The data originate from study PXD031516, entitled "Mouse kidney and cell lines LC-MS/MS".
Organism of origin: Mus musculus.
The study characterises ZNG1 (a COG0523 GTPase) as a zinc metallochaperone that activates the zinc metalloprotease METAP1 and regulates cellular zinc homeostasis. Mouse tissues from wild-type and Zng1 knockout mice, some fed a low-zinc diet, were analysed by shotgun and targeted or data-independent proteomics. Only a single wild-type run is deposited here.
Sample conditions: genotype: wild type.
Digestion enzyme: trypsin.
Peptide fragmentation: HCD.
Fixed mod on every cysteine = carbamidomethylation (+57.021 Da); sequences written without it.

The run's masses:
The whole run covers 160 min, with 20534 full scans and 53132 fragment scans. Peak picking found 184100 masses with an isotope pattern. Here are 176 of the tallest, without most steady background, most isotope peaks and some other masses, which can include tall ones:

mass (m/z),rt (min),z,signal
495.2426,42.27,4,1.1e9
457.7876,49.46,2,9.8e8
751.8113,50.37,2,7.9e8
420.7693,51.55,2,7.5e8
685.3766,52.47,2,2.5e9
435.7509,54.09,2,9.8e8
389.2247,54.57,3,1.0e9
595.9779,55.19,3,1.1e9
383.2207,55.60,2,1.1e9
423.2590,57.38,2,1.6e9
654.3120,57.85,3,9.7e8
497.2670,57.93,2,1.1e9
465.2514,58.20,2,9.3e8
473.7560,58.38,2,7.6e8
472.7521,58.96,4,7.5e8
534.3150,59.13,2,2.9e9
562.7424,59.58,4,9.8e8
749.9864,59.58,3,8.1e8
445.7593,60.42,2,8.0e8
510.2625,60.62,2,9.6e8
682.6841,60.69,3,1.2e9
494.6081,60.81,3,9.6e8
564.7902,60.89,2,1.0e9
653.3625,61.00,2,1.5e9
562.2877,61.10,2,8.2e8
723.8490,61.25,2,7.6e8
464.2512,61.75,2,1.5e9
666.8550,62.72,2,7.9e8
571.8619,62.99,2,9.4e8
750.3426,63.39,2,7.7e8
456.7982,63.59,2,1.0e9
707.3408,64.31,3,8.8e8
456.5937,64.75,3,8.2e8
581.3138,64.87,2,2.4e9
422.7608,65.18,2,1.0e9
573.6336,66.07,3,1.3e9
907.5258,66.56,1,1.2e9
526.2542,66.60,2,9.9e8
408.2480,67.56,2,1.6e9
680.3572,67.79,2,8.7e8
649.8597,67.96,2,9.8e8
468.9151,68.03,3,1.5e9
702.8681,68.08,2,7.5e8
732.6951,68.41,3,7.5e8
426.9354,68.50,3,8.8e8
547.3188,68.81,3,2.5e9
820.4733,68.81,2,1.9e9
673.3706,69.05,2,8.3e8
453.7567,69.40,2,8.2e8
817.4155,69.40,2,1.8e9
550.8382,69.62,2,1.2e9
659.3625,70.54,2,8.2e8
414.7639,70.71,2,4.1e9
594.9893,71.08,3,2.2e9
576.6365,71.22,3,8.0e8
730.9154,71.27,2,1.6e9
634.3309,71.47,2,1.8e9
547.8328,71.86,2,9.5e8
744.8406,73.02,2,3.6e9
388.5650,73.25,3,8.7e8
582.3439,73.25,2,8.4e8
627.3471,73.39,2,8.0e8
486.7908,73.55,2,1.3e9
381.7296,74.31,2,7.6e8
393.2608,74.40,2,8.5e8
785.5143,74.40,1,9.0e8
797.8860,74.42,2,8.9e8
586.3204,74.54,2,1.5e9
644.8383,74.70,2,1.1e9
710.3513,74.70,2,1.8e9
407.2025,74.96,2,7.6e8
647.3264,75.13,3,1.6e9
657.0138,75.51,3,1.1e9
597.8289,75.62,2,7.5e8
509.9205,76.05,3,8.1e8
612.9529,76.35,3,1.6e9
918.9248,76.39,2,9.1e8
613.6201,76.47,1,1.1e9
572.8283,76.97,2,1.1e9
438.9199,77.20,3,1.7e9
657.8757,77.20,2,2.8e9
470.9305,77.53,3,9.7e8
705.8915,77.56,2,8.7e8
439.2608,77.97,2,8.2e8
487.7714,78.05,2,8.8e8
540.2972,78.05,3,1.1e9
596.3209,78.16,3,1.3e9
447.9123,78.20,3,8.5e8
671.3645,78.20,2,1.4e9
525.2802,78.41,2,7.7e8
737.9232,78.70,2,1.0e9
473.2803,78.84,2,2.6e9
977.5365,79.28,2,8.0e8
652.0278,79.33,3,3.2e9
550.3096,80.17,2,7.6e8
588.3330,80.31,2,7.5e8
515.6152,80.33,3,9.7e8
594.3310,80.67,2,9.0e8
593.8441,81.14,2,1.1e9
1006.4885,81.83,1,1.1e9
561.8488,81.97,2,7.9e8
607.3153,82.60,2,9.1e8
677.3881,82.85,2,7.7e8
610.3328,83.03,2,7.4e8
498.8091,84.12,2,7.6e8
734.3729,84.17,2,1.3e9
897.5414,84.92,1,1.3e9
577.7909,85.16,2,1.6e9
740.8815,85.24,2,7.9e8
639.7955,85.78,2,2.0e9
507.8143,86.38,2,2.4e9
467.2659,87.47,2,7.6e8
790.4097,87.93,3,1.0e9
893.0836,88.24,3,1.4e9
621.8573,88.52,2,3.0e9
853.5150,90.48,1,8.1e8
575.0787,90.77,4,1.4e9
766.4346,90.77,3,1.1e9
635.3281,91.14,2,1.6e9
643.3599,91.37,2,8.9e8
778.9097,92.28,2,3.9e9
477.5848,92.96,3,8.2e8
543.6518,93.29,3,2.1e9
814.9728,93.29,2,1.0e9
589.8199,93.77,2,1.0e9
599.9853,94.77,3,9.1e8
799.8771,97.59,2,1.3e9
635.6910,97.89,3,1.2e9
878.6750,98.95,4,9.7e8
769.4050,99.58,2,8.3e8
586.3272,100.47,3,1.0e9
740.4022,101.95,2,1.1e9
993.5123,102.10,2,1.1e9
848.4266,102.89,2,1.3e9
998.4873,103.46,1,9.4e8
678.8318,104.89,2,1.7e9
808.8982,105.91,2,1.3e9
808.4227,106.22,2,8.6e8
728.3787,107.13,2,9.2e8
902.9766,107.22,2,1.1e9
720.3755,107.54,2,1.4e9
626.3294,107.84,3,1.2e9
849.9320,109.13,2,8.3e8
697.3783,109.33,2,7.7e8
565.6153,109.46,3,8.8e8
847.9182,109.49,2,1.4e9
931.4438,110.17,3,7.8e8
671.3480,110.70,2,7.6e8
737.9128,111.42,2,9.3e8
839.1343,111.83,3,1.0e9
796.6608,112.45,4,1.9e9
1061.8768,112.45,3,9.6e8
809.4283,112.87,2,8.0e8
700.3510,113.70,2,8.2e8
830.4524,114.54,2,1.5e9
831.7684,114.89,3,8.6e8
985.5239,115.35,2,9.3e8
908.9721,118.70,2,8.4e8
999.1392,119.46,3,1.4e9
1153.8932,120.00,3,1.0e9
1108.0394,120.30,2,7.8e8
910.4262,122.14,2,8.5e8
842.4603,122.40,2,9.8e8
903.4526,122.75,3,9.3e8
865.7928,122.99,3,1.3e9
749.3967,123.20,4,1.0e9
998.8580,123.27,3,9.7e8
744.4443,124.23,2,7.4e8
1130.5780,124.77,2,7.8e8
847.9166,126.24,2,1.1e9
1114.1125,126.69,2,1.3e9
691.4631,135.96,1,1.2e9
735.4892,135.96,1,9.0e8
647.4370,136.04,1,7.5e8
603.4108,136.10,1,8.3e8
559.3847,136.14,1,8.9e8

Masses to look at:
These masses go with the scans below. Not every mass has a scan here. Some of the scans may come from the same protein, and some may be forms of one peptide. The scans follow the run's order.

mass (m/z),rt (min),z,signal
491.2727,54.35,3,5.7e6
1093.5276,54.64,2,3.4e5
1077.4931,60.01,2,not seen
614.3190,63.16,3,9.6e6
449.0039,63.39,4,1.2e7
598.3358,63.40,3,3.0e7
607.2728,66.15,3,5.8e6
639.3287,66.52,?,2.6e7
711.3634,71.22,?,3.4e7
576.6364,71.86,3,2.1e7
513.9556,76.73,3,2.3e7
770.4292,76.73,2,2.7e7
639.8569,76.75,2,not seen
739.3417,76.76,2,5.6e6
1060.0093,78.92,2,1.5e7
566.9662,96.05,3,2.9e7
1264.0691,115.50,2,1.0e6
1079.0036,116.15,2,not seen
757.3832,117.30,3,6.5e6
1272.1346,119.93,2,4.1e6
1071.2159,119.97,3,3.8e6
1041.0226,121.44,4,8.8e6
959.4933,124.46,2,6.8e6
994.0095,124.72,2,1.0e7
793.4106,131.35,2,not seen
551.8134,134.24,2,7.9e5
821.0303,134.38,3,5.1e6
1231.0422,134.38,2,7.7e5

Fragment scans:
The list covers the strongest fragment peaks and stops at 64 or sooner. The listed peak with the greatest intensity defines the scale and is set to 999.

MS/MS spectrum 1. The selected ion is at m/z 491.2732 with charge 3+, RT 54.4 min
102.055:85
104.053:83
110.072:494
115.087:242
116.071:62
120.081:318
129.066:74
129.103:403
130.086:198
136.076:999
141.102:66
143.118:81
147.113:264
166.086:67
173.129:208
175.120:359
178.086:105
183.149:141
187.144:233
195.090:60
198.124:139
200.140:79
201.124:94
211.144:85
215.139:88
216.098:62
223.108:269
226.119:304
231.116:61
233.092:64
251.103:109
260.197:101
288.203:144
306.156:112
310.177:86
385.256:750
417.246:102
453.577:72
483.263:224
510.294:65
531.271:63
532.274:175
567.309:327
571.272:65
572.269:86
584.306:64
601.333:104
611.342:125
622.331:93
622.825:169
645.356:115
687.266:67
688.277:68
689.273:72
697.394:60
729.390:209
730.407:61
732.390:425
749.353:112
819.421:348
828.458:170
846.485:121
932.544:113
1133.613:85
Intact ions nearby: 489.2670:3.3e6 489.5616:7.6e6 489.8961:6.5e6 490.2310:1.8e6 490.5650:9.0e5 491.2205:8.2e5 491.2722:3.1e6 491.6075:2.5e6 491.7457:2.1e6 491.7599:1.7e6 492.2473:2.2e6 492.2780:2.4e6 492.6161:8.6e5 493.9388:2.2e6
Interpreted peaks: y1 +R at 175.12, y2 +L at 288.20, y3 +P at 385.26, y5 +TD at 601.33, y6 +Q at 729.39, y7 +V at 828.46, y8++ +H at 483.26, y10 +PA at 1133.61, y10++ at 567.31, y12+++ +PQ at 453.58, b2 +LP at 211.14, y5-NH3 at 584.31, y11-H2O++ at 622.33, y11-NH3++ at 622.83, a2 at 183.15, int PAH at 306.16, int PQPAH at 531.27, imm. H at 110.07
Rank 1: LPQPAHVQTDPLR, probability 99%
Protein: TLC domain-containing protein 1 (Tlcd1, Q99JT6)

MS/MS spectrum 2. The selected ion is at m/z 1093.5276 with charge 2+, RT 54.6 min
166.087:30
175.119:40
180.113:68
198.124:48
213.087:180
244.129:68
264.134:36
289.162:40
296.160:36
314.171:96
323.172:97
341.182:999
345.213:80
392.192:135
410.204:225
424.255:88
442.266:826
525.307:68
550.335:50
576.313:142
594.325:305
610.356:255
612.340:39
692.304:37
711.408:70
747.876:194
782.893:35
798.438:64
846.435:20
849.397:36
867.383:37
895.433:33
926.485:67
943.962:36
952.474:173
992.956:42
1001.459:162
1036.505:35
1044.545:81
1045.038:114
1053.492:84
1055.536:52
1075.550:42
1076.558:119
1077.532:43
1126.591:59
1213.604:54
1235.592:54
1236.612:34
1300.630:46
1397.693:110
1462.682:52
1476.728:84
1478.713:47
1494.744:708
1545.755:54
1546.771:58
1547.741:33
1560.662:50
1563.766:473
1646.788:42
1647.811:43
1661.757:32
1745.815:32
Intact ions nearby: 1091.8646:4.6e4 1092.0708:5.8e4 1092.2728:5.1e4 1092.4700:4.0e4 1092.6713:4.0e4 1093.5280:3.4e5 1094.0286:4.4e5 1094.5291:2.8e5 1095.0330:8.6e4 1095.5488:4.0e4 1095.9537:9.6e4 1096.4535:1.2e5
Interpreted peaks: y3 +PTK at 345.21, y4 +P at 442.27, y6 +PA at 610.36, y7 +T at 711.41, y8 +S at 798.44, y9 +Q at 926.49, y10 +E at 1055.54, y11 +A at 1126.59, y12 +S at 1213.60, y13 +S at 1300.63, y14 +P at 1397.69, y15 +P at 1494.74, y15++ at 747.88, y16 +S(ph) at 1661.76, y17++ +K at 895.43, y19++ +PD at 1001.46, b5 at 525.31, b6 +S(ph) at 692.30, y4-H2O at 424.26, y15-H2O at 1476.73, y16-H3PO4 at 1563.77, y17-H3PO4++ at 846.44, y19-H3PO4++ at 952.47, y19-NH3++ at 992.96, b6-H3PO4 at 594.33, b15-H3PO4 at 1478.71, b17-H3PO4 at 1646.79, precursor-H3PO4++ at 1044.55, int PD at 213.09, int DK at 244.13, int PPT at 296.16, int PDK at 341.18, precursor-H3PO4++ M+1 at 1045.04
Rank 1: ALPDKS(ph)PPSSAEQSTPAPPTK, probability 99%
Protein: Ladinin-1 (Lad1, P57016)

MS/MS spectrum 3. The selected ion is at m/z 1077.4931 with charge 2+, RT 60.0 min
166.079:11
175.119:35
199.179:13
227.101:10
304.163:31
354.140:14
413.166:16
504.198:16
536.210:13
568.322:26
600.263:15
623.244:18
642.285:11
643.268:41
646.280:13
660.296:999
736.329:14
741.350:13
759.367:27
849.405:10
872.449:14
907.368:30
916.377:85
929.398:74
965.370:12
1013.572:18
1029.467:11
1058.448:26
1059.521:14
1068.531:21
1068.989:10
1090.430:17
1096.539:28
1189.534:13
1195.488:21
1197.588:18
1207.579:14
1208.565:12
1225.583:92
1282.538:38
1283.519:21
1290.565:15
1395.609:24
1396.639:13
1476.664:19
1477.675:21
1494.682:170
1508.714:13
Interpreted peaks: y1 +R at 175.12, y5 at 660.30, y8 +PGD at 929.40, y9 +E at 1058.45, y11 +SH at 1282.54, y12 +L at 1395.61, b7 at 646.28, b8 +L at 759.37, b9 +L at 872.45, b11 +SH at 1096.54, b12 +E at 1225.58, b15 +PGD at 1494.68, y5-NH3 at 643.27, b8-H2O at 741.35, b12-H2O at 1207.58, b12-NH3 at 1208.57, b15-H2O at 1476.66, a12 at 1197.59, int EP at 227.10, int SHE at 354.14, b15-H2O M+1 at 1477.68
Rank 1: SSGQSAQLLSHEPGDPPCMR, probability 90%
Protein: Nuclear pore complex protein Nup93 (Nup93, Q8BJ71)

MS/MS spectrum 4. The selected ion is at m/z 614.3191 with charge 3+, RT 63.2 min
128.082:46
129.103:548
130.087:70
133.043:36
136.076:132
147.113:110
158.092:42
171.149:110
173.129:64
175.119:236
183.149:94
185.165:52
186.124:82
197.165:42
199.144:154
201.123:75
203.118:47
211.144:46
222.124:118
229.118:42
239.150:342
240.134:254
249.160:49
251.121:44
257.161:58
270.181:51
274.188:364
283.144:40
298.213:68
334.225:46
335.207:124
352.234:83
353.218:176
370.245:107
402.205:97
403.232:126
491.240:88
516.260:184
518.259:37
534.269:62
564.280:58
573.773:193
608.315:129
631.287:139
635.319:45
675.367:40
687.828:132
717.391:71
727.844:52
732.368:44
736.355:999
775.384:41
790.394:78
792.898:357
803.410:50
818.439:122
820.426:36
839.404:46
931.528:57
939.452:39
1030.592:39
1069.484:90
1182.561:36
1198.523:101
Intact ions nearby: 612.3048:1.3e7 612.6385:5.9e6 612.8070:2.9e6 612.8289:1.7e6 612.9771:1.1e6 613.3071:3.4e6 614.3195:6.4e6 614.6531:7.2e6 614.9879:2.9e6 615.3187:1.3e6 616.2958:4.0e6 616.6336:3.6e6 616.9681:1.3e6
Interpreted peaks: y1 +R at 175.12, y2 +V at 274.19, y3 +E at 403.23, y4 +D at 518.26, y6++ +RE at 402.21, y8++ +LD at 516.26, y9++ +D at 573.77, y10++ +D at 631.29, y11++ +L at 687.83, y12++ +P at 736.36, y12+++ at 491.24, y13++ +L at 792.90, b2 +QK at 257.16, b3 +L at 370.25, y1-NH3 at 158.09, y4-NH3++ at 251.12, y12-NH3++ at 727.84, b2-H2O at 239.15, b2-NH3 at 240.13, b3-H2O at 352.23, b3-NH3 at 353.22, b13-H2O++ at 775.38, precursor-H2O+++ at 608.32, int LP-CO at 183.15, int LD-CO at 201.12, int LP at 211.14, int LD at 229.12
Rank 1: QKLPLDDLDREDEVR, probability 99%
Protein: Nuclear pore complex protein Nup107 (Nup107, Q8BH74)

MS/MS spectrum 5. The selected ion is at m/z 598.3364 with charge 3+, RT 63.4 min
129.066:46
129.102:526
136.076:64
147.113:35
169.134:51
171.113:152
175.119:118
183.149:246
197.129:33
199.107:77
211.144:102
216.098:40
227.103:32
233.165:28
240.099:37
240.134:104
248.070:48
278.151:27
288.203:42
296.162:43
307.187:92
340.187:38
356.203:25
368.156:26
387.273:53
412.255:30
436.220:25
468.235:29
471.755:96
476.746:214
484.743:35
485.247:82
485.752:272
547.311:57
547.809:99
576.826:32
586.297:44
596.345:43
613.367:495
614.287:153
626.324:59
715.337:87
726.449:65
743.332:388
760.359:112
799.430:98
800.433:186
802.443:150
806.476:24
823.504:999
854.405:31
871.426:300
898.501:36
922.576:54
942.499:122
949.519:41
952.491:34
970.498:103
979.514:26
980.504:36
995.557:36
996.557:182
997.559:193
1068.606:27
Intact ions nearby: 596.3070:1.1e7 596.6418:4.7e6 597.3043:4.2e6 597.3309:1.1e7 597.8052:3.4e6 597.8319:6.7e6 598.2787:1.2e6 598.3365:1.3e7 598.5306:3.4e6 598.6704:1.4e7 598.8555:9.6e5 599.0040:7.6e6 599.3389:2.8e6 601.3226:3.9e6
Interpreted peaks: y1 +R at 175.12, y3 +LV at 387.27, y5 +PE at 613.37, y5++ at 307.19, y6 +L at 726.45, y7 +P at 823.50, y7++ at 412.26, y8 +V at 922.58, b3 +RQA at 356.20, b4 +E at 485.25, b5 +E at 614.29, b6 +E at 743.33, b7 +K at 871.43, b7++ at 436.22, b8 +V at 970.50, b8++ at 485.75, y5-NH3 at 596.35, y7-NH3 at 806.48, b7-NH3 at 854.41, b8-H2O at 952.49, b8-H2O++ at 476.75, a5 at 586.30, a6 at 715.34, a8 at 942.50, int VP-CO at 169.13, int PL-CO at 183.15, int VP at 197.13, int PL at 211.14, int PE at 227.10, int LPE at 340.19
Rank 1: RQAEEEKVPLPELVR, probability 99%
Protein: Ubiquitin carboxyl-terminal hydrolase 5 (Usp5, P56399)
Probably co-isolated: TPPVPTPSEIR [z=2] - b2 at 199.11, y2 at 288.20, b3 at 296.16, y7 at 799.43, y8 at 898.50, y9 at 995.56

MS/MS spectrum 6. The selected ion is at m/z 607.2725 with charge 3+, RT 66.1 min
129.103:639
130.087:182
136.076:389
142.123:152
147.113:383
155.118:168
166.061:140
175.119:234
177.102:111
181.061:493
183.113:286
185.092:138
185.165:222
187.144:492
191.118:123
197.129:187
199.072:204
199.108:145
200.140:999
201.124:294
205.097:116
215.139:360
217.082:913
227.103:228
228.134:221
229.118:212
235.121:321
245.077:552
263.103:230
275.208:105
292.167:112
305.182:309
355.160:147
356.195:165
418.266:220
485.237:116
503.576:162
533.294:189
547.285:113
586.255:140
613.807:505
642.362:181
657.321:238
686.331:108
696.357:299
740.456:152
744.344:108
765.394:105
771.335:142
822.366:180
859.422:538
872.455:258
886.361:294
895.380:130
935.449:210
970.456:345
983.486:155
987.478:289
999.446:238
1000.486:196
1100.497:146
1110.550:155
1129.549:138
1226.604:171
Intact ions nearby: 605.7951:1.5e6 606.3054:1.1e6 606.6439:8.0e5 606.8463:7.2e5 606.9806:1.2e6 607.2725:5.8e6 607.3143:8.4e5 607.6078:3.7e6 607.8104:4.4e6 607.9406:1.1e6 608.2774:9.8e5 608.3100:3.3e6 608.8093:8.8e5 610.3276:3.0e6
Interpreted peaks: y1 +K at 147.11, y2 +K at 275.21, y5 +GFY at 642.36, y7 +TE at 872.46, y9 +EQ at 1129.55, y10 +P at 1226.60, y10++ at 613.81, y11++ +S at 657.32, b2 +DE at 245.08, y1-H2O at 129.10, y1-NH3 at 130.09, y8-NH3 at 983.49, a2 at 217.08, int PEQ at 355.16, imm. Y at 136.08
Rank 1: DEFDSPEQTEGFYKK, probability 99%
Protein: Ribosomal L1 domain-containing protein 1 (Rsl1d1, Q8BVY0)

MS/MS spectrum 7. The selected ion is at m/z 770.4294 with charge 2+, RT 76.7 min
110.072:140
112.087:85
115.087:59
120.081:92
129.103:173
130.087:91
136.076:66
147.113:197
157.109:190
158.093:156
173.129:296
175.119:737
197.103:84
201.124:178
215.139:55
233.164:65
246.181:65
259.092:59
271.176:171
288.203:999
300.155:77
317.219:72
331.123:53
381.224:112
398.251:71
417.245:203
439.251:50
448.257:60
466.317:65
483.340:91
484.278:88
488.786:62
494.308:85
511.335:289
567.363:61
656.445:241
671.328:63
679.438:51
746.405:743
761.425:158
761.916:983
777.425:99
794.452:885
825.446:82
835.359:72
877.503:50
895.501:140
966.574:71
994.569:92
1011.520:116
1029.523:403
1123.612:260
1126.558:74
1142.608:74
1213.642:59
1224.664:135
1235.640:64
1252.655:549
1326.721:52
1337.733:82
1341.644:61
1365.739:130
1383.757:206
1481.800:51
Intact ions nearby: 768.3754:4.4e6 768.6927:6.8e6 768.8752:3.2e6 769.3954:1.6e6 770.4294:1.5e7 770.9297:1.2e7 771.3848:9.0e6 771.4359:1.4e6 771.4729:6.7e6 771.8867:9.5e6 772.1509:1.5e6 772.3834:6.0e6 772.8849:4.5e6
Interpreted peaks: y1 +R at 175.12, y2 +L at 288.20, y3 +E at 417.25, y6 +TVE at 746.41, y9 +PAD at 1029.52, y10 +L at 1142.61, y11 +A at 1213.64, y12 +I at 1326.72, y13 +G at 1383.76, b4 at 398.25, b5 +L at 511.34, b8 +PAD at 794.45, b9 +T at 895.50, b9++ at 448.26, b10 +V at 994.57, b11 +E at 1123.61, b12 +E at 1252.66, b13 +L at 1365.74, y1-H2O at 157.11, y1-NH3 at 158.09, y2-NH3 at 271.18, y9-H2O at 1011.52, b2-NH3 at 197.10, b4-NH3 at 381.22, b5-NH3 at 494.31, b8-NH3 at 777.43, b9-H2O++ at 439.25, b10-H2O++ at 488.79, a5 at 483.34, a10 at 966.57, a12 at 1224.66, precursor-H2O++ at 761.43, precursor-NH3++ at 761.92, int EE at 259.09, imm. R-NH3 at 112.09
Rank 1: RGIALPADTVEELR, probability 99%
Protein: Adenosine deaminase (Ada, P03958)
Probably co-isolated: SLTNDWEEHLAVK [z=2] - y1 at 147.11, b2 at 201.12, y2 at 246.18, y3 at 317.22, y5 at 567.36, y7 at 825.45, y9 at 1126.56, y11 at 1341.64

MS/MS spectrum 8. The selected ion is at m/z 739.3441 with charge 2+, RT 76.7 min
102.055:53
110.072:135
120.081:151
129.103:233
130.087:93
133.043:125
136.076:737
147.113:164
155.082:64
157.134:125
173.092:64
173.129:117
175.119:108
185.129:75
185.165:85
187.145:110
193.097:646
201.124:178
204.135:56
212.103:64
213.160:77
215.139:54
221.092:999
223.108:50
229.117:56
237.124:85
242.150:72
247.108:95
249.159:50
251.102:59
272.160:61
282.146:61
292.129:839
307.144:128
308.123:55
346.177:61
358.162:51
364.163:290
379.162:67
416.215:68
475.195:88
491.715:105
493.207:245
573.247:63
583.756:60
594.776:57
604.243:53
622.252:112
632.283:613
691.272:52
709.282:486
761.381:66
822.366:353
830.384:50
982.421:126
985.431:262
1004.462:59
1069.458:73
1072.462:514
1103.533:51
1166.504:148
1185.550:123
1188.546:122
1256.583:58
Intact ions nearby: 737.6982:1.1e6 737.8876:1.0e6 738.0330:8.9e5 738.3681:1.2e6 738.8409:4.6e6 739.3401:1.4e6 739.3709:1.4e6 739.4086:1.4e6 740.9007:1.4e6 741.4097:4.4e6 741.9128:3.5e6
Interpreted peaks: y1 +K at 147.11, y2 +C at 307.14, y3 +G at 364.16, y4 +E at 493.21, y5 +E at 622.25, y6 +S at 709.28, y7 +L at 822.37, y8 +Y at 985.43, y9 +S at 1072.46, y10 +L at 1185.55, y11 +A at 1256.58, b2 +GY at 221.09, b3 +A at 292.13, y1-H2O at 129.10, y1-NH3 at 130.09, y4-H2O at 475.20, y5-H2O at 604.24, y6-H2O at 691.27, a2 at 193.10, int AL-CO at 157.13, int LS-CO at 173.13, int AL at 185.13, int LS at 201.12, int SY-CO at 223.11, int SY at 251.10, int ALS at 272.16, imm. E at 102.06, imm. C(cam) at 133.04, imm. Y at 136.08
Rank 1: GYALSYLSEEGCK picked at isotope +1, probability 90%
Protein: SH2 domain-containing protein 4A (Sh2d4a, Q9D7V1)

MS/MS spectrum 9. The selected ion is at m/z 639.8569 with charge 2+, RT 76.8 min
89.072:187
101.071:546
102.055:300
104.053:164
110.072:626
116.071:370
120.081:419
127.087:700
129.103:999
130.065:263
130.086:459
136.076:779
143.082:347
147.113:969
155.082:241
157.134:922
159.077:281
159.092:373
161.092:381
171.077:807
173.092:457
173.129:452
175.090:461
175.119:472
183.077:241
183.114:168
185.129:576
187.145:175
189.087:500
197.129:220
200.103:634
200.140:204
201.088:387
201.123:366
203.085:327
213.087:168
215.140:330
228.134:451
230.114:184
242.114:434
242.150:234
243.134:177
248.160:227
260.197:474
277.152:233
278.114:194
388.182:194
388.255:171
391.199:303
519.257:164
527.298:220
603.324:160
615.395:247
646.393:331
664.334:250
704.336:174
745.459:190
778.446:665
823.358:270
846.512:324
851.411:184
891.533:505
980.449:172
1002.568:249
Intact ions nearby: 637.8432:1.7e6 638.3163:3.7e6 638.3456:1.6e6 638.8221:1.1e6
Interpreted peaks: y1 +K at 147.11, y2 +L at 260.20, y3 +Q at 388.26, y6 +YNL at 778.45, y7 +L at 891.53, b2 +ST at 189.09, b4 +AQ at 388.18, b6 +LY at 664.33, y1-H2O at 129.10, y1-NH3 at 130.09, y8-NH3 at 1002.57, b2-H2O at 171.08, b3-H2O at 242.11, a2 at 161.09, int LYN at 391.20, int QLYN at 519.26, imm. Q at 101.07, imm. Y at 136.08
Rank 1: STAQLYNLQLK, probability 99%
Protein: Pentatricopeptide repeat-containing protein 1, mitochondrial (Ptcd1, Q8C2E4)

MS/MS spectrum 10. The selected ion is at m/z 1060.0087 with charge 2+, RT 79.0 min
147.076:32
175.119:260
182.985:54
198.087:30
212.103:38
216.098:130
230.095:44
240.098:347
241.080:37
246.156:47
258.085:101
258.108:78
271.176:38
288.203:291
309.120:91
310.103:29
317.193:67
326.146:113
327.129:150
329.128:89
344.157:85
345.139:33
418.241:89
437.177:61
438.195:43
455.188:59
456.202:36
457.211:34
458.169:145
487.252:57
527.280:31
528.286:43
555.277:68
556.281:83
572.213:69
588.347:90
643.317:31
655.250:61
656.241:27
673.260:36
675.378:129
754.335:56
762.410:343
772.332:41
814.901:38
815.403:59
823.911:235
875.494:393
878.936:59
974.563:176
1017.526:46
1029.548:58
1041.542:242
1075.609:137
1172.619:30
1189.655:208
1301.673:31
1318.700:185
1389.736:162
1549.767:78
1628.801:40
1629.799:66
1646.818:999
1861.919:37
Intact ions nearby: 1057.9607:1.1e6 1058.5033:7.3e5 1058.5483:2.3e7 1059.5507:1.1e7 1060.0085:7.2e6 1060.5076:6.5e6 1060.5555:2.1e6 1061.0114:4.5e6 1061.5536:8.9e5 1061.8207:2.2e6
Interpreted peaks: y1 +R at 175.12, y2 +A at 246.16, y3 +A at 317.19, y4 +T at 418.24, y6 +GL at 588.35, y7 +S at 675.38, y8 +S at 762.41, y9 +L at 875.49, y10 +V at 974.56, y11 +T at 1075.61, y12 +N at 1189.66, y13 +E at 1318.70, y14 +A at 1389.74, y15 +C at 1549.77, y16 +P at 1646.82, y16++ at 823.91, y18 +SQ at 1861.92, b2 +EQ at 258.11, b3 +S at 345.14, y12-NH3 at 1172.62, y13-NH3 at 1301.67, y16-H2O at 1628.80, y16-NH3 at 1629.80, y16-H2O++ at 814.90, y16-NH3++ at 815.40, y17-H2O++ at 878.94, b2-H2O at 240.10, b2-NH3 at 241.08, b3-H2O at 327.13, b4-H2O at 455.19, int QS-H2O at 198.09, int QS at 216.10, int QSQ-H2O at 326.15, int PCA at 329.13, int QSQ at 344.16, int PCAE at 458.17, int PCAEN at 572.21, int PCAENT at 673.26
Rank 1: EQSQPCAENTVLSSGLTAAR, probability 99%
Protein: Casein kinase II subunit alpha' (Csnk2a2, O54833)

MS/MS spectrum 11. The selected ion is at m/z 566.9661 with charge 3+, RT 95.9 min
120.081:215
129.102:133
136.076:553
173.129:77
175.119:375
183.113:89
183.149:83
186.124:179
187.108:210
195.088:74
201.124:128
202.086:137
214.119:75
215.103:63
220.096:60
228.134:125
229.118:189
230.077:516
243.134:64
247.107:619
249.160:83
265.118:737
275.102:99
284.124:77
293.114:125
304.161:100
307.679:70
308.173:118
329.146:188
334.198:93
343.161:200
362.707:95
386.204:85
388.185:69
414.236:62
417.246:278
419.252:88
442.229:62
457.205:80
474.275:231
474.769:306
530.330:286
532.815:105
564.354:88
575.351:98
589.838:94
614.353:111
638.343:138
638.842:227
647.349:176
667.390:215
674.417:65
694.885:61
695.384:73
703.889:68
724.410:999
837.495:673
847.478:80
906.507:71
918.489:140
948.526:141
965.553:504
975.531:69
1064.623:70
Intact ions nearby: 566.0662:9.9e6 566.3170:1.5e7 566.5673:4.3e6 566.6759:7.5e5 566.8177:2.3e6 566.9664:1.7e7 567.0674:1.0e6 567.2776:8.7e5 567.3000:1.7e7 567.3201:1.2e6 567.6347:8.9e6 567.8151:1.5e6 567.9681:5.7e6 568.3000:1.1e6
Interpreted peaks: y1 +R at 175.12, y2 +E at 304.16, y3 +L at 417.25, y4 +I at 530.33, y5 +H at 667.39, y5++ at 334.20, y6 +G at 724.41, y6++ at 362.71, y7 +L at 837.50, y7++ at 419.25, y8 +Q at 965.55, y9 +V at 1064.62, y9++ at 532.82, y10++ +N at 589.84, y11++ +D at 647.35, y12++ +L at 703.89, b2 +EY at 293.11, y8-NH3 at 948.53, y8-H2O++ at 474.28, y8-NH3++ at 474.77, y11-H2O++ at 638.34, y11-NH3++ at 638.84, y12-H2O++ at 694.89, y12-NH3++ at 695.38, b2-H2O at 275.10, b3-H2O at 388.19, a2 at 265.12, int NV-CO at 186.12, int GH at 195.09, int LD-CO at 201.12, int NV at 214.12, int VQ at 228.13, int LD at 229.12, int DN at 230.08, int LE at 243.13, int LGH at 308.17, int DNV at 329.15, int LDN at 343.16, int LDNV at 442.23, int DNVQ at 457.21, imm. Y at 136.08
Rank 1: EYLDNVQLGHILER, probability 99%
Protein: ATP-binding cassette sub-family D member 3 (Abcd3, P55096)

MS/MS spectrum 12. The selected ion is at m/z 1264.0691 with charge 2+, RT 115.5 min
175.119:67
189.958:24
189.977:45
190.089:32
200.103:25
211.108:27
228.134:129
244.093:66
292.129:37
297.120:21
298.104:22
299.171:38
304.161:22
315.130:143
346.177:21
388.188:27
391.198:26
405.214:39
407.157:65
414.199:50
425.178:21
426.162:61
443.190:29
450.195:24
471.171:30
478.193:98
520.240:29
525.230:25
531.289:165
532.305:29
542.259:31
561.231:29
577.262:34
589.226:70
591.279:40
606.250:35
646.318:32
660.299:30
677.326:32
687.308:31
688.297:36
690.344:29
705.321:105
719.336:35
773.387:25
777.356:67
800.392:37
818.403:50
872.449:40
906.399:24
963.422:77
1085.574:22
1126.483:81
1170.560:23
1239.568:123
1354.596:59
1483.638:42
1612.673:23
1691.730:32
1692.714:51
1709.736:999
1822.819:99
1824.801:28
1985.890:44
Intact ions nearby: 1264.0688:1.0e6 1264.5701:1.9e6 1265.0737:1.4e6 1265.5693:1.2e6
Interpreted peaks: y1 +R at 175.12, y2 +E at 304.16, y4 +NI at 531.29, y5 +D at 646.32, y6 +M at 777.36, y7 +E at 906.40, y8 +G at 963.42, y9 +Y at 1126.48, y10 +I at 1239.57, y11 +D at 1354.60, y12 +E at 1483.64, y13 +E at 1612.67, y14 +P at 1709.74, y15 +I at 1822.82, y16 +Y at 1985.89, b2 +VQ at 228.13, b3 +A at 299.17, b4 +D at 414.20, b5 +Q at 542.26, b6 +Y at 705.32, b7 +I at 818.40, y14-H2O at 1691.73, y14-NH3 at 1692.71, b2-NH3 at 211.11, b5-NH3 at 525.23, b6-H2O at 687.31, b6-NH3 at 688.30, b7-H2O at 800.39, a6 at 677.33, int QA at 200.10, int DQ at 244.09, int QY at 292.13, int QAD at 315.13, int QYI at 405.21, int DQY at 407.16, int QADQ at 443.19, int PEED at 471.17, int ADQY at 478.19, int DQYI at 520.24
Rank 1: VQADQYIPEEDIYGEMDNIER, probability 99%
Protein: MICAL-like protein 1 (Micall1, Q8BGT6)

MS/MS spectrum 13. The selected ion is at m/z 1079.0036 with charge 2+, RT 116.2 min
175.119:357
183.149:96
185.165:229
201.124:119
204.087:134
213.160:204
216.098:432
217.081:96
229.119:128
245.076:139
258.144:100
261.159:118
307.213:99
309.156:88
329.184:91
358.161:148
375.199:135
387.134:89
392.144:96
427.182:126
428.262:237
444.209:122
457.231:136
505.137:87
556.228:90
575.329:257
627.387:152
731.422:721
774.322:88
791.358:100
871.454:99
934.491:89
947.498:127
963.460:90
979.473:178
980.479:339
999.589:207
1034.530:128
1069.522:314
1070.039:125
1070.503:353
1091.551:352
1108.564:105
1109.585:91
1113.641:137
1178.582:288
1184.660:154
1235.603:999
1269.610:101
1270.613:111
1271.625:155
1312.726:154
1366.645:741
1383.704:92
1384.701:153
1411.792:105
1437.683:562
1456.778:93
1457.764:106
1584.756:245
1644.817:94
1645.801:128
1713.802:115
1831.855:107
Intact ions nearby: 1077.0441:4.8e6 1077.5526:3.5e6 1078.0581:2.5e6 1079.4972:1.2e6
Interpreted peaks: y1 +R at 175.12, y4 +GPV at 428.26, y5 +F at 575.33, y7 +GV at 731.42, y9 +TD at 947.50, y10 +S at 1034.53, y11 +G at 1091.55, y12 +S at 1178.58, y13 +G at 1235.60, y14 +M at 1366.65, y15 +A at 1437.68, y16 +F at 1584.76, y17 +E at 1713.80, b2 +TN at 216.10, b3 +L at 329.18, b4 +D at 444.21, b7 +EFA at 791.36, b4-NH3 at 427.18, b5-NH3 at 556.23, int LD-CO at 201.12, int TD at 217.08, int LD at 229.12, int DE at 245.08, int LDE at 358.16, int DEF at 392.14
Rank 1: TNLDEFAMGSGSTDGVFGPVR, probability 99%
Protein: Glutamyl-tRNA(Gln) amidotransferase subunit A, mitochondrial (Qrsl1, Q9CZN8)

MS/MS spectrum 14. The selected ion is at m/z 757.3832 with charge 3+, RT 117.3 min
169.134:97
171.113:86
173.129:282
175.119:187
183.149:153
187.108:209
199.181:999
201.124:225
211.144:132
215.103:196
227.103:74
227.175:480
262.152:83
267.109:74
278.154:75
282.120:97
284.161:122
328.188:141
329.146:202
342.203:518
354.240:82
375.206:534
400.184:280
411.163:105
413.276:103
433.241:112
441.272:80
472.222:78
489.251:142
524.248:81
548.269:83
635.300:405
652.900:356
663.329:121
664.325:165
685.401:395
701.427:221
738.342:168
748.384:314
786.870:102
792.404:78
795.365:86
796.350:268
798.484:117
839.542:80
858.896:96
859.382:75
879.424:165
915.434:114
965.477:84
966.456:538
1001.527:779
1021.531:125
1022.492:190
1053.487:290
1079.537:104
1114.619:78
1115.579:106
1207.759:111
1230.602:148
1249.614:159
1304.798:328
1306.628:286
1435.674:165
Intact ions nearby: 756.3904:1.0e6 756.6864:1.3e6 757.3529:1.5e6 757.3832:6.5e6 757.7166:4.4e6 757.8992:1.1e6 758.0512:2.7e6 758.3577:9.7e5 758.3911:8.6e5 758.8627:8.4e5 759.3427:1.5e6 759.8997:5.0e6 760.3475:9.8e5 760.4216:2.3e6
Interpreted peaks: y2 +MK at 278.15, y3 +P at 375.21, y4 +N at 489.25, y6 +CF at 796.35, y8 +GL at 966.46, y9 +S at 1053.49, y11 +PV at 1249.61, y12 +G at 1306.63, y13 +E at 1435.67, y14++ +H at 786.87, y16++ +SG at 858.90, y17++ +L at 915.43, y19++ +DV at 1022.49, b2 +LL at 227.18, b3 +D at 342.20, b4 +V at 441.27, b10 at 1021.53, y4-NH3 at 472.22, a2 at 199.18, a4 at 413.28, int GL at 171.11, int LS-CO at 173.13, int VS at 187.11, int LS at 201.12, int DV at 215.10, int HE at 267.11, int SGH at 282.12, int PVS at 284.16, int LDV at 328.19, int SGHE at 411.16
Rank 1: LLDVLSGHEGPVSGLCFNPMK, probability 99%
Protein: Periodic tryptophan protein 2 homolog (Pwp2, Q8BU03)

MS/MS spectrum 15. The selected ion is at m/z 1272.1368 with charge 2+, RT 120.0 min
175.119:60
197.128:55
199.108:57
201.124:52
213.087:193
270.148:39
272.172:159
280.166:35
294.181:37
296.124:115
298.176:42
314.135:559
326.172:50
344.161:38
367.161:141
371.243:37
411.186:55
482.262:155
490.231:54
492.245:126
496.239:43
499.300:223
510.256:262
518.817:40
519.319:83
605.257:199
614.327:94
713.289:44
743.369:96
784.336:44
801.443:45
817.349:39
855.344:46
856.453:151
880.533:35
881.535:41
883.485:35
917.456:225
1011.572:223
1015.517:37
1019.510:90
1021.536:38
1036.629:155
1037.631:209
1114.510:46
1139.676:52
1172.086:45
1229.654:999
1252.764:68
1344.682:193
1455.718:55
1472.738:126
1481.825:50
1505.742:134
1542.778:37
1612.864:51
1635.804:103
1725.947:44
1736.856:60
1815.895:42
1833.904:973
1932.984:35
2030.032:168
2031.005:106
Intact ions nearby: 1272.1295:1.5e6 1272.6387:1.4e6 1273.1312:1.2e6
Interpreted peaks: y1 +R at 175.12, y2 +P at 272.17, y3 +V at 371.24, y4 +Q at 499.30, y5 +D at 614.33, y6 +E at 743.37, y7 +L at 856.45, y8 +Y at 1019.51, y10 +PL at 1229.65, y11 +D at 1344.68, y12 +Q at 1472.74, y13 +Y at 1635.80, y14 +T at 1736.86, y15 +P at 1833.90, y15++ at 917.46, y16 +V at 1932.98, y17 +P at 2030.03, y17++ at 1015.52, y20++ +PDT at 1172.09, b2 +SI at 201.12, b3 +P at 298.18, y12-NH3 at 1455.72, y15-H2O at 1815.90, b3-H2O at 280.17, b5-H2O at 496.24, int PV at 197.13, int TP at 199.11, int PD at 213.09, int PVP at 294.18, int PDT-H2O at 296.12, int PDT at 314.14, int IPD at 326.17, int PDTP at 411.19, int PTYQ at 490.23, int PDTPV at 510.26, int PTYQD at 605.26
Rank 1: SIPDTPVPTYQDPLYLEDQVPR, probability 99%
Protein: Receptor expression-enhancing protein 4 (Reep4, Q8K072)

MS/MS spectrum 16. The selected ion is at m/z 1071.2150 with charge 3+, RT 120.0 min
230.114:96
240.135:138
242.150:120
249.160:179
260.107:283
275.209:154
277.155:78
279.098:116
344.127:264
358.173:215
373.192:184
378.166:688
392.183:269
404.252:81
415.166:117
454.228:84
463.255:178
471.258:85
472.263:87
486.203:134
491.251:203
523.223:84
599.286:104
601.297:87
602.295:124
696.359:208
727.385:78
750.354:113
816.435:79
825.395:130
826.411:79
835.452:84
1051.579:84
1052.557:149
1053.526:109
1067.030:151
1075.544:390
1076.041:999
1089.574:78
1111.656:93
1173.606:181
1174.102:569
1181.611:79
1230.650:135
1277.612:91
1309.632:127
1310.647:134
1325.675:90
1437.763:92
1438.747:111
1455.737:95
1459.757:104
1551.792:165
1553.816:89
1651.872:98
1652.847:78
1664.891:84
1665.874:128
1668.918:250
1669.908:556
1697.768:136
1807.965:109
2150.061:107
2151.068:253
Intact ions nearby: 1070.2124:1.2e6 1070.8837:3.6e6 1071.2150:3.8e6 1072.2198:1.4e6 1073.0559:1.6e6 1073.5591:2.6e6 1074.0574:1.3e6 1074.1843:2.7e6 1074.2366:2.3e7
Interpreted peaks: y2 +KK at 275.21, y3 +E at 404.25, y5 +YE at 696.36, y6 +E at 825.40, y8 +LL at 1051.58, y11 +KEE at 1437.76, y12 +N at 1551.79, y13 +L at 1664.89, y18 at 2150.06, y18++ at 1075.54, y20++ +PV at 1173.61, b3 +VDY at 378.17, b4 +I at 491.25, b6 +MQ at 750.35, y18-NH3++ at 1067.03, a4 at 463.26, int PMD at 344.13, int IMQ at 373.19, int DYI at 392.18, int PMDA at 415.17, int PMDAA at 486.20, int DYIM at 523.22, int PMDAAL at 599.29, y18++ M+1 at 1076.04, y20++ M+1 at 1174.10, y18 M+1 at 2151.07
Rank 1: VDYIMQLPVPMDAALNKEELLEYEEKK picked at isotope +3, probability 95%; or VDYIMQLPVPMDAALN(deam)KEELLEYEEKK picked at isotope +2, probability 5%
Deamidation and a 13C precursor both add about 1 Da.
Protein: Ubiquitin carboxyl-terminal hydrolase 5 (Usp5, P56399)

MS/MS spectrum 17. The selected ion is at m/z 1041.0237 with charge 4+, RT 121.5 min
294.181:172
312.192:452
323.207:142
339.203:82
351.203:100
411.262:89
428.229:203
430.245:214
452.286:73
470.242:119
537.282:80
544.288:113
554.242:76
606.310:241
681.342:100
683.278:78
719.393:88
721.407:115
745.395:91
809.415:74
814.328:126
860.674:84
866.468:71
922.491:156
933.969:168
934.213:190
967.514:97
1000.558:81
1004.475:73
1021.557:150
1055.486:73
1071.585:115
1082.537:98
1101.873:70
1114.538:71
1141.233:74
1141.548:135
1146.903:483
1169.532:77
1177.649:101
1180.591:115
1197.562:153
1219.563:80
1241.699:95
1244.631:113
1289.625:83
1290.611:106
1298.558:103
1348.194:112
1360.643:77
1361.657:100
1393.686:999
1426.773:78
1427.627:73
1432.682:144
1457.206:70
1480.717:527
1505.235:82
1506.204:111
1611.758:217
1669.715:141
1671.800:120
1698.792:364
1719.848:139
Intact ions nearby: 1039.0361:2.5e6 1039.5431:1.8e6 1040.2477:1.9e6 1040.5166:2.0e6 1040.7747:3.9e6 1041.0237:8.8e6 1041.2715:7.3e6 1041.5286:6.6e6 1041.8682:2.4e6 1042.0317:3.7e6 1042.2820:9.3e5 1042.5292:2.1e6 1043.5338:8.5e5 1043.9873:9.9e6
Interpreted peaks: y3 +PWK at 430.25, y4 +N at 544.29, y5 +H at 681.34, y6 +Q at 809.42, y7 +L at 922.49, y8 +V at 1021.56, y10 +GV at 1177.65, y27++ at 1457.21, y31+++ at 1114.54, y32++ +P at 1719.85, y32+++ at 1146.90, y35+++ +PPV at 1244.63, b4 at 428.23, b7 +PPV at 721.41, y28-NH3++ at 1505.24, b26-NH3++ at 1361.66, int PPV at 294.18, int GPPV at 351.20
Rank 1: LAWGPPVPPMSLGGEGDRPSLTLYSCGGEGVVLQHNPWK picked at isotope +2, probability 90%
Protein: Gem-associated protein 5 (Gemin5, Q8BX17)

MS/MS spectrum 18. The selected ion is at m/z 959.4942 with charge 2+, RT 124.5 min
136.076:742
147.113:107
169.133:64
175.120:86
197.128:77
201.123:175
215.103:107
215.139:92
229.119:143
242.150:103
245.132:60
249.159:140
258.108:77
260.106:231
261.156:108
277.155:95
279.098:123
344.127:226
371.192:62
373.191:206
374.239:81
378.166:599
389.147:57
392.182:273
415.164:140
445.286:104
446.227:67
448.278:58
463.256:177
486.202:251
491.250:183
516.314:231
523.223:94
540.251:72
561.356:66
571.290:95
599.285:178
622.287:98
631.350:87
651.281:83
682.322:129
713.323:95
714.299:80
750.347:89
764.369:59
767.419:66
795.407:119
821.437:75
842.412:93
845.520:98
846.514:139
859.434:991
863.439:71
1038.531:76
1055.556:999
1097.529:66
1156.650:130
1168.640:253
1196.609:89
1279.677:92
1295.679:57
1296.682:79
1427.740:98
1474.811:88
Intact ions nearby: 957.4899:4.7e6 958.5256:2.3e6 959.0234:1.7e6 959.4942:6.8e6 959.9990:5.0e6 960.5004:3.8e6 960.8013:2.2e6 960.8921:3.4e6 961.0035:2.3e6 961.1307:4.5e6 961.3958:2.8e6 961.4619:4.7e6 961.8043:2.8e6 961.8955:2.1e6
Interpreted peaks: y1 +K at 147.11, y2 +N at 261.16, y3 +L at 374.24, y5 +AA at 516.31, y8 +PMD at 859.43, y10 +PV at 1055.56, y11 +L at 1168.64, y13 +MQ at 1427.74, b2 +VD at 215.10, b3 +Y at 378.17, b4 +I at 491.25, b5 +M at 622.29, b6 +Q at 750.35, b7 +L at 863.44, y8-NH3 at 842.41, y10-NH3 at 1038.53, y12-NH3 at 1279.68, a4 at 463.26, int PV-CO at 169.13, int PV at 197.13, int QL at 242.15, int IM at 245.13, int YI-CO at 249.16, int DAA at 258.11, int MQ at 260.11, int YI at 277.16, int DY at 279.10, int PMD at 344.13, int DAAL at 371.19, int IMQ at 373.19, int MDAA at 389.15, int DYI at 392.18, int PMDA at 415.16, int PMDAA at 486.20, int DYIM at 523.22, int PVPMD at 540.25, int PMDAAL at 599.29, imm. Y at 136.08
Rank 1: VDYIMQLPVPMDAALNK, probability 99%
Protein: Ubiquitin carboxyl-terminal hydrolase 5 (Usp5, P56399)

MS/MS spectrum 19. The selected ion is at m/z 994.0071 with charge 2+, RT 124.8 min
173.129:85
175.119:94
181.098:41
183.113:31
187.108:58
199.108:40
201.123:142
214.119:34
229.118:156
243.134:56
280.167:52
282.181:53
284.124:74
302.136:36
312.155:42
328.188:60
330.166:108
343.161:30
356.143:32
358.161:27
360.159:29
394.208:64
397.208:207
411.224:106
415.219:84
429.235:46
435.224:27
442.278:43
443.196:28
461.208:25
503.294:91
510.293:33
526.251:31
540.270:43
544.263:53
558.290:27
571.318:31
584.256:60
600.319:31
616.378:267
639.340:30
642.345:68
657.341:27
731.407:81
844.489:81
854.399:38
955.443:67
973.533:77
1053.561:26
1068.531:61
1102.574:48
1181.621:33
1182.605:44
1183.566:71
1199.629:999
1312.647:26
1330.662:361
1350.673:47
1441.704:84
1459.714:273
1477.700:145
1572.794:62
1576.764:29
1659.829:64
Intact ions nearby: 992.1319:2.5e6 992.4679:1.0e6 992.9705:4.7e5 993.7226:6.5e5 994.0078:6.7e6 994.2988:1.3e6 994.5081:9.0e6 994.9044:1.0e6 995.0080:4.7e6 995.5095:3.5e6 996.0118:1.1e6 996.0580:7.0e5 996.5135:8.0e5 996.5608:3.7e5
Interpreted peaks: y1 +R at 175.12, y4 +SQL at 503.29, y5 +I at 616.38, y6 +D at 731.41, y7 +L at 844.49, y8 +E at 973.53, y9 +E at 1102.57, y10 +P at 1199.63, y10++ at 600.32, y11 +M at 1330.66, y12 +E at 1459.71, y13 +I at 1572.79, y14 +S at 1659.83, b2 +LD at 229.12, b3 +V at 328.19, b4 +S at 415.22, b6 +IE at 657.34, y10-H2O at 1181.62, y10-NH3 at 1182.61, y11-H2O at 1312.65, y12-H2O at 1441.70, b4-H2O at 397.21, b5-H2O at 510.29, b6-H2O at 639.34, a2 at 201.12, int VS at 187.11, int IE at 243.13, int DVS-H2O at 284.12, int DVS at 302.14, int SIE-H2O at 312.16, int SIE at 330.17, int PEE at 356.14, int ELD at 358.16, int VSIE at 429.24, int SIEM at 461.21, int PEELD at 584.26
Rank 1: LDVSIEMPEELDISQLR, probability 99%
Protein: Ubiquitin carboxyl-terminal hydrolase 5 (Usp5, P56399)

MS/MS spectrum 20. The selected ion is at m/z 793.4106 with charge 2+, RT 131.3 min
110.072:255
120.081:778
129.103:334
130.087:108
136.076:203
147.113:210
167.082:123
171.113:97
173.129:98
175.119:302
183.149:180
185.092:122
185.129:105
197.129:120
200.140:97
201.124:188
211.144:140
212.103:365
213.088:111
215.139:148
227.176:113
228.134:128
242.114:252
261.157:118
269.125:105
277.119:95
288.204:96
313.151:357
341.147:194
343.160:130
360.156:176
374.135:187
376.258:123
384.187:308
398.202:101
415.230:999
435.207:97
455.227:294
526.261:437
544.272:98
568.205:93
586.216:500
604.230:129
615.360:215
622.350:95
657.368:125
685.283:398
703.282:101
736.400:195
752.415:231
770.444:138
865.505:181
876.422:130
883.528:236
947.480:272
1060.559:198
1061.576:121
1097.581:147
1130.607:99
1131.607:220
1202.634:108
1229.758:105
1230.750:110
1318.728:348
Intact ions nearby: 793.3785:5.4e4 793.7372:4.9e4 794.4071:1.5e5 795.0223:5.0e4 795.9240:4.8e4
Interpreted peaks: y1 +K at 147.11, y2 +N at 261.16, y4 +PG at 415.23, y5 +E at 544.27, y6 +L at 657.37, y7 +L at 770.44, y8 +L at 883.53, b3 +(pyro)-QDF at 374.14, b5 +ET at 604.23, b6 +V at 703.28, y1-H2O at 129.10, y1-NH3 at 130.09, y4-NH3 at 398.20, y5-H2O at 526.26, y8-H2O at 865.51, b5-H2O at 586.22, b6-H2O at 685.28, int PGN at 269.13, imm. F at 120.08
Rank 1: (pyro)-QDFETVLLLEPGNK, probability 99%
Protein: RNA polymerase II-associated protein 3 (Rpap3, Q9D706)

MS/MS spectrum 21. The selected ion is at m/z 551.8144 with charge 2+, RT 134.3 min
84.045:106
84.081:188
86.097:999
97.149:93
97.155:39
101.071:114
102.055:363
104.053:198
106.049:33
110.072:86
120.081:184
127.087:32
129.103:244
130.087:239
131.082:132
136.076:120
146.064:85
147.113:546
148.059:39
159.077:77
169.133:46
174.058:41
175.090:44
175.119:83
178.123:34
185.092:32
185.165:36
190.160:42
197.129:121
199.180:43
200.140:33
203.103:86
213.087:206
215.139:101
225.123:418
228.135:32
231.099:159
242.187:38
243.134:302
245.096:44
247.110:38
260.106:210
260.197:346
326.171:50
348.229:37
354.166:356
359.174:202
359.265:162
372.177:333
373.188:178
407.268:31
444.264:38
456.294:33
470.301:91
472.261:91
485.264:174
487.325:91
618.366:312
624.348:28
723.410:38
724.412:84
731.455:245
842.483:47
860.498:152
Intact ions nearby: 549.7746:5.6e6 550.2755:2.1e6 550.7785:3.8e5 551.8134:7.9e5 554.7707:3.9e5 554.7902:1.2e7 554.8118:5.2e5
Interpreted peaks: y1 +K at 147.11, y2 +L at 260.20, y3 +V at 359.27, y4 +Q at 487.33, y5 +M at 618.37, y6 +L at 731.46, y7 +E at 860.50, b2 +(fo)-IT at 243.13, b3 +E at 372.18, b4 +L at 485.26, y1-H2O at 129.10, y1-NH3 at 130.09, y2-H2O at 242.19, y4-NH3 at 470.30, y7-H2O at 842.48, b2-H2O at 225.12, b3-H2O at 354.17, a2 at 215.14, int QV-CO at 200.14, int TE-CO at 203.10, int TE-H2O at 213.09, int QV at 228.14, int TE at 231.10, int MQ at 260.11, int MQV at 359.17, int LMQV at 472.26, imm. E-H2O at 84.05, imm. K-NH3 at 84.08, imm. L/I at 86.10, imm. Q at 101.07, imm. E at 102.06, imm. M at 104.05
Rank 1: (fo)-ITELMQVLK, probability 90%
Protein: ATP-binding cassette sub-family D member 3 (Abcd3, P55096)

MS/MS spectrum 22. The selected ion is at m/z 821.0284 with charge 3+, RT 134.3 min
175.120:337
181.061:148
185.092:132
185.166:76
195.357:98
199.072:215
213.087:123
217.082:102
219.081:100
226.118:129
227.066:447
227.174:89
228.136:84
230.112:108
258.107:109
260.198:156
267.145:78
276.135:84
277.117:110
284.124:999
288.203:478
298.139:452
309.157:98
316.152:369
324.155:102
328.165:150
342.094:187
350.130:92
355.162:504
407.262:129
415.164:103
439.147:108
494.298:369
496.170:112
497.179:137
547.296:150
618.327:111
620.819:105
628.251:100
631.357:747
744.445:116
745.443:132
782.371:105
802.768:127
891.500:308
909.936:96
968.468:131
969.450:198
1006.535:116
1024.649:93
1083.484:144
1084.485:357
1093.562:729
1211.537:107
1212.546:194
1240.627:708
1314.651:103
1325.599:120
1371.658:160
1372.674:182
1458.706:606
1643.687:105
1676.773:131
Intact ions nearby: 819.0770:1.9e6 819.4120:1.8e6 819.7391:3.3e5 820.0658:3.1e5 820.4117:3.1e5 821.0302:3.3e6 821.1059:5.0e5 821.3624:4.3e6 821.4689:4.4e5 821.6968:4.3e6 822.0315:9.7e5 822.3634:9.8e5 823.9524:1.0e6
Interpreted peaks: y2 +LK at 260.20, y3 +F at 407.26, y4 +S at 494.30, y5 +H at 631.36, y6 +L at 744.45, y7 +F at 891.50, y8 +D at 1006.54, y9 +S at 1093.56, y9++ at 547.30, y10 +F at 1240.63, y10++ at 620.82, y11 +M at 1371.66, y12 +S at 1458.71, y14 +SM at 1676.77, y16++ +AA at 909.94, b2-H2O at 227.07, b3-H2O at 342.09, b4-H2O at 439.15, b5-H2O at 496.17, a2 at 217.08, int DP-CO at 185.09, int DP at 213.09, int SM at 219.08, int AAS at 230.11, int GEA at 258.11, int PGE at 284.12, int PGEA at 355.16
Rank 1: EDDPGEAASMSMFSDFLHSFLK, probability 99%
Protein: Nuclear pore complex protein Nup107 (Nup107, Q8BH74)

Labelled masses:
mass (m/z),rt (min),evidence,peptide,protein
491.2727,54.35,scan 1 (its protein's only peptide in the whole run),LPQPAHVQTDPLR,Tlcd1 (rests on one peptide)
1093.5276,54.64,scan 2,ALPDKS(ph)PPSSAEQSTPAPPTK,Lad1
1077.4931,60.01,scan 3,SSGQSAQLLSHEPGDPPCMR,Nup93
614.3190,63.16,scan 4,QKLPLDDLDREDEVR,Nup107
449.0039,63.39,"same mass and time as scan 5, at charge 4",RQAEEEKVPLPELVR,Usp5
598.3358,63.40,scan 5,RQAEEEKVPLPELVR,Usp5
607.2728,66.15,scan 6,DEFDSPEQTEGFYKK,Rsl1d1
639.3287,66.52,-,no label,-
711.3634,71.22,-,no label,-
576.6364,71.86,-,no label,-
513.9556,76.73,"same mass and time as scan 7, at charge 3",RGIALPADTVEELR,Ada
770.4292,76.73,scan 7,RGIALPADTVEELR,Ada
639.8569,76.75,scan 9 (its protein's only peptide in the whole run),STAQLYNLQLK,Ptcd1 (rests on one peptide)
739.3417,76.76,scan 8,GYALSYLSEEGCK picked at isotope +1,Sh2d4a
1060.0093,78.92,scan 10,EQSQPCAENTVLSSGLTAAR,Csnk2a2
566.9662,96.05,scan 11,EYLDNVQLGHILER,Abcd3
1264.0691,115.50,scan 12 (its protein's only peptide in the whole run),VQADQYIPEEDIYGEMDNIER,Micall1 (rests on one peptide)
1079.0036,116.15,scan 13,TNLDEFAMGSGSTDGVFGPVR,Qrsl1
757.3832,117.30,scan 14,LLDVLSGHEGPVSGLCFNPMK,Pwp2
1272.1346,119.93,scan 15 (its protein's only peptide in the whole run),SIPDTPVPTYQDPLYLEDQVPR,Reep4 (rests on one peptide)
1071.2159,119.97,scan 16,VDYIMQLPVPMDAALNKEELLEYEEKK picked at isotope +3,Usp5
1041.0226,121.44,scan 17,LAWGPPVPPMSLGGEGDRPSLTLYSCGGEGVVLQHNPWK picked at isotope +2,Gemin5
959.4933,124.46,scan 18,VDYIMQLPVPMDAALNK,Usp5
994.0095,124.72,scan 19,LDVSIEMPEELDISQLR,Usp5
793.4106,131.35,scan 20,(pyro)-QDFETVLLLEPGNK,Rpap3
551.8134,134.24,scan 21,(fo)-ITELMQVLK,Abcd3
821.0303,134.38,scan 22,EDDPGEAASMSMFSDFLHSFLK,Nup107
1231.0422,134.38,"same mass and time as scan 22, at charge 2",EDDPGEAASMSMFSDFLHSFLK,Nup107

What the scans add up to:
- Scans 4 and 22: 2 peptides of Nuclear pore complex protein Nup107 (Nup107, Q8BH74). These scans cover residues 144-165 and 332-346 of its 926 residues.
- Scans 5, 16, 18 and 19: 4 peptides of Ubiquitin carboxyl-terminal hydrolase 5 (Usp5, P56399). These scans cover residues 483-524 and 587-603 of its 858 residues.
- Scans 11 and 21: 2 peptides of ATP-binding cassette sub-family D member 3 (Abcd3, P55096). These scans cover residues 391-399 and 544-557 of its 659 residues.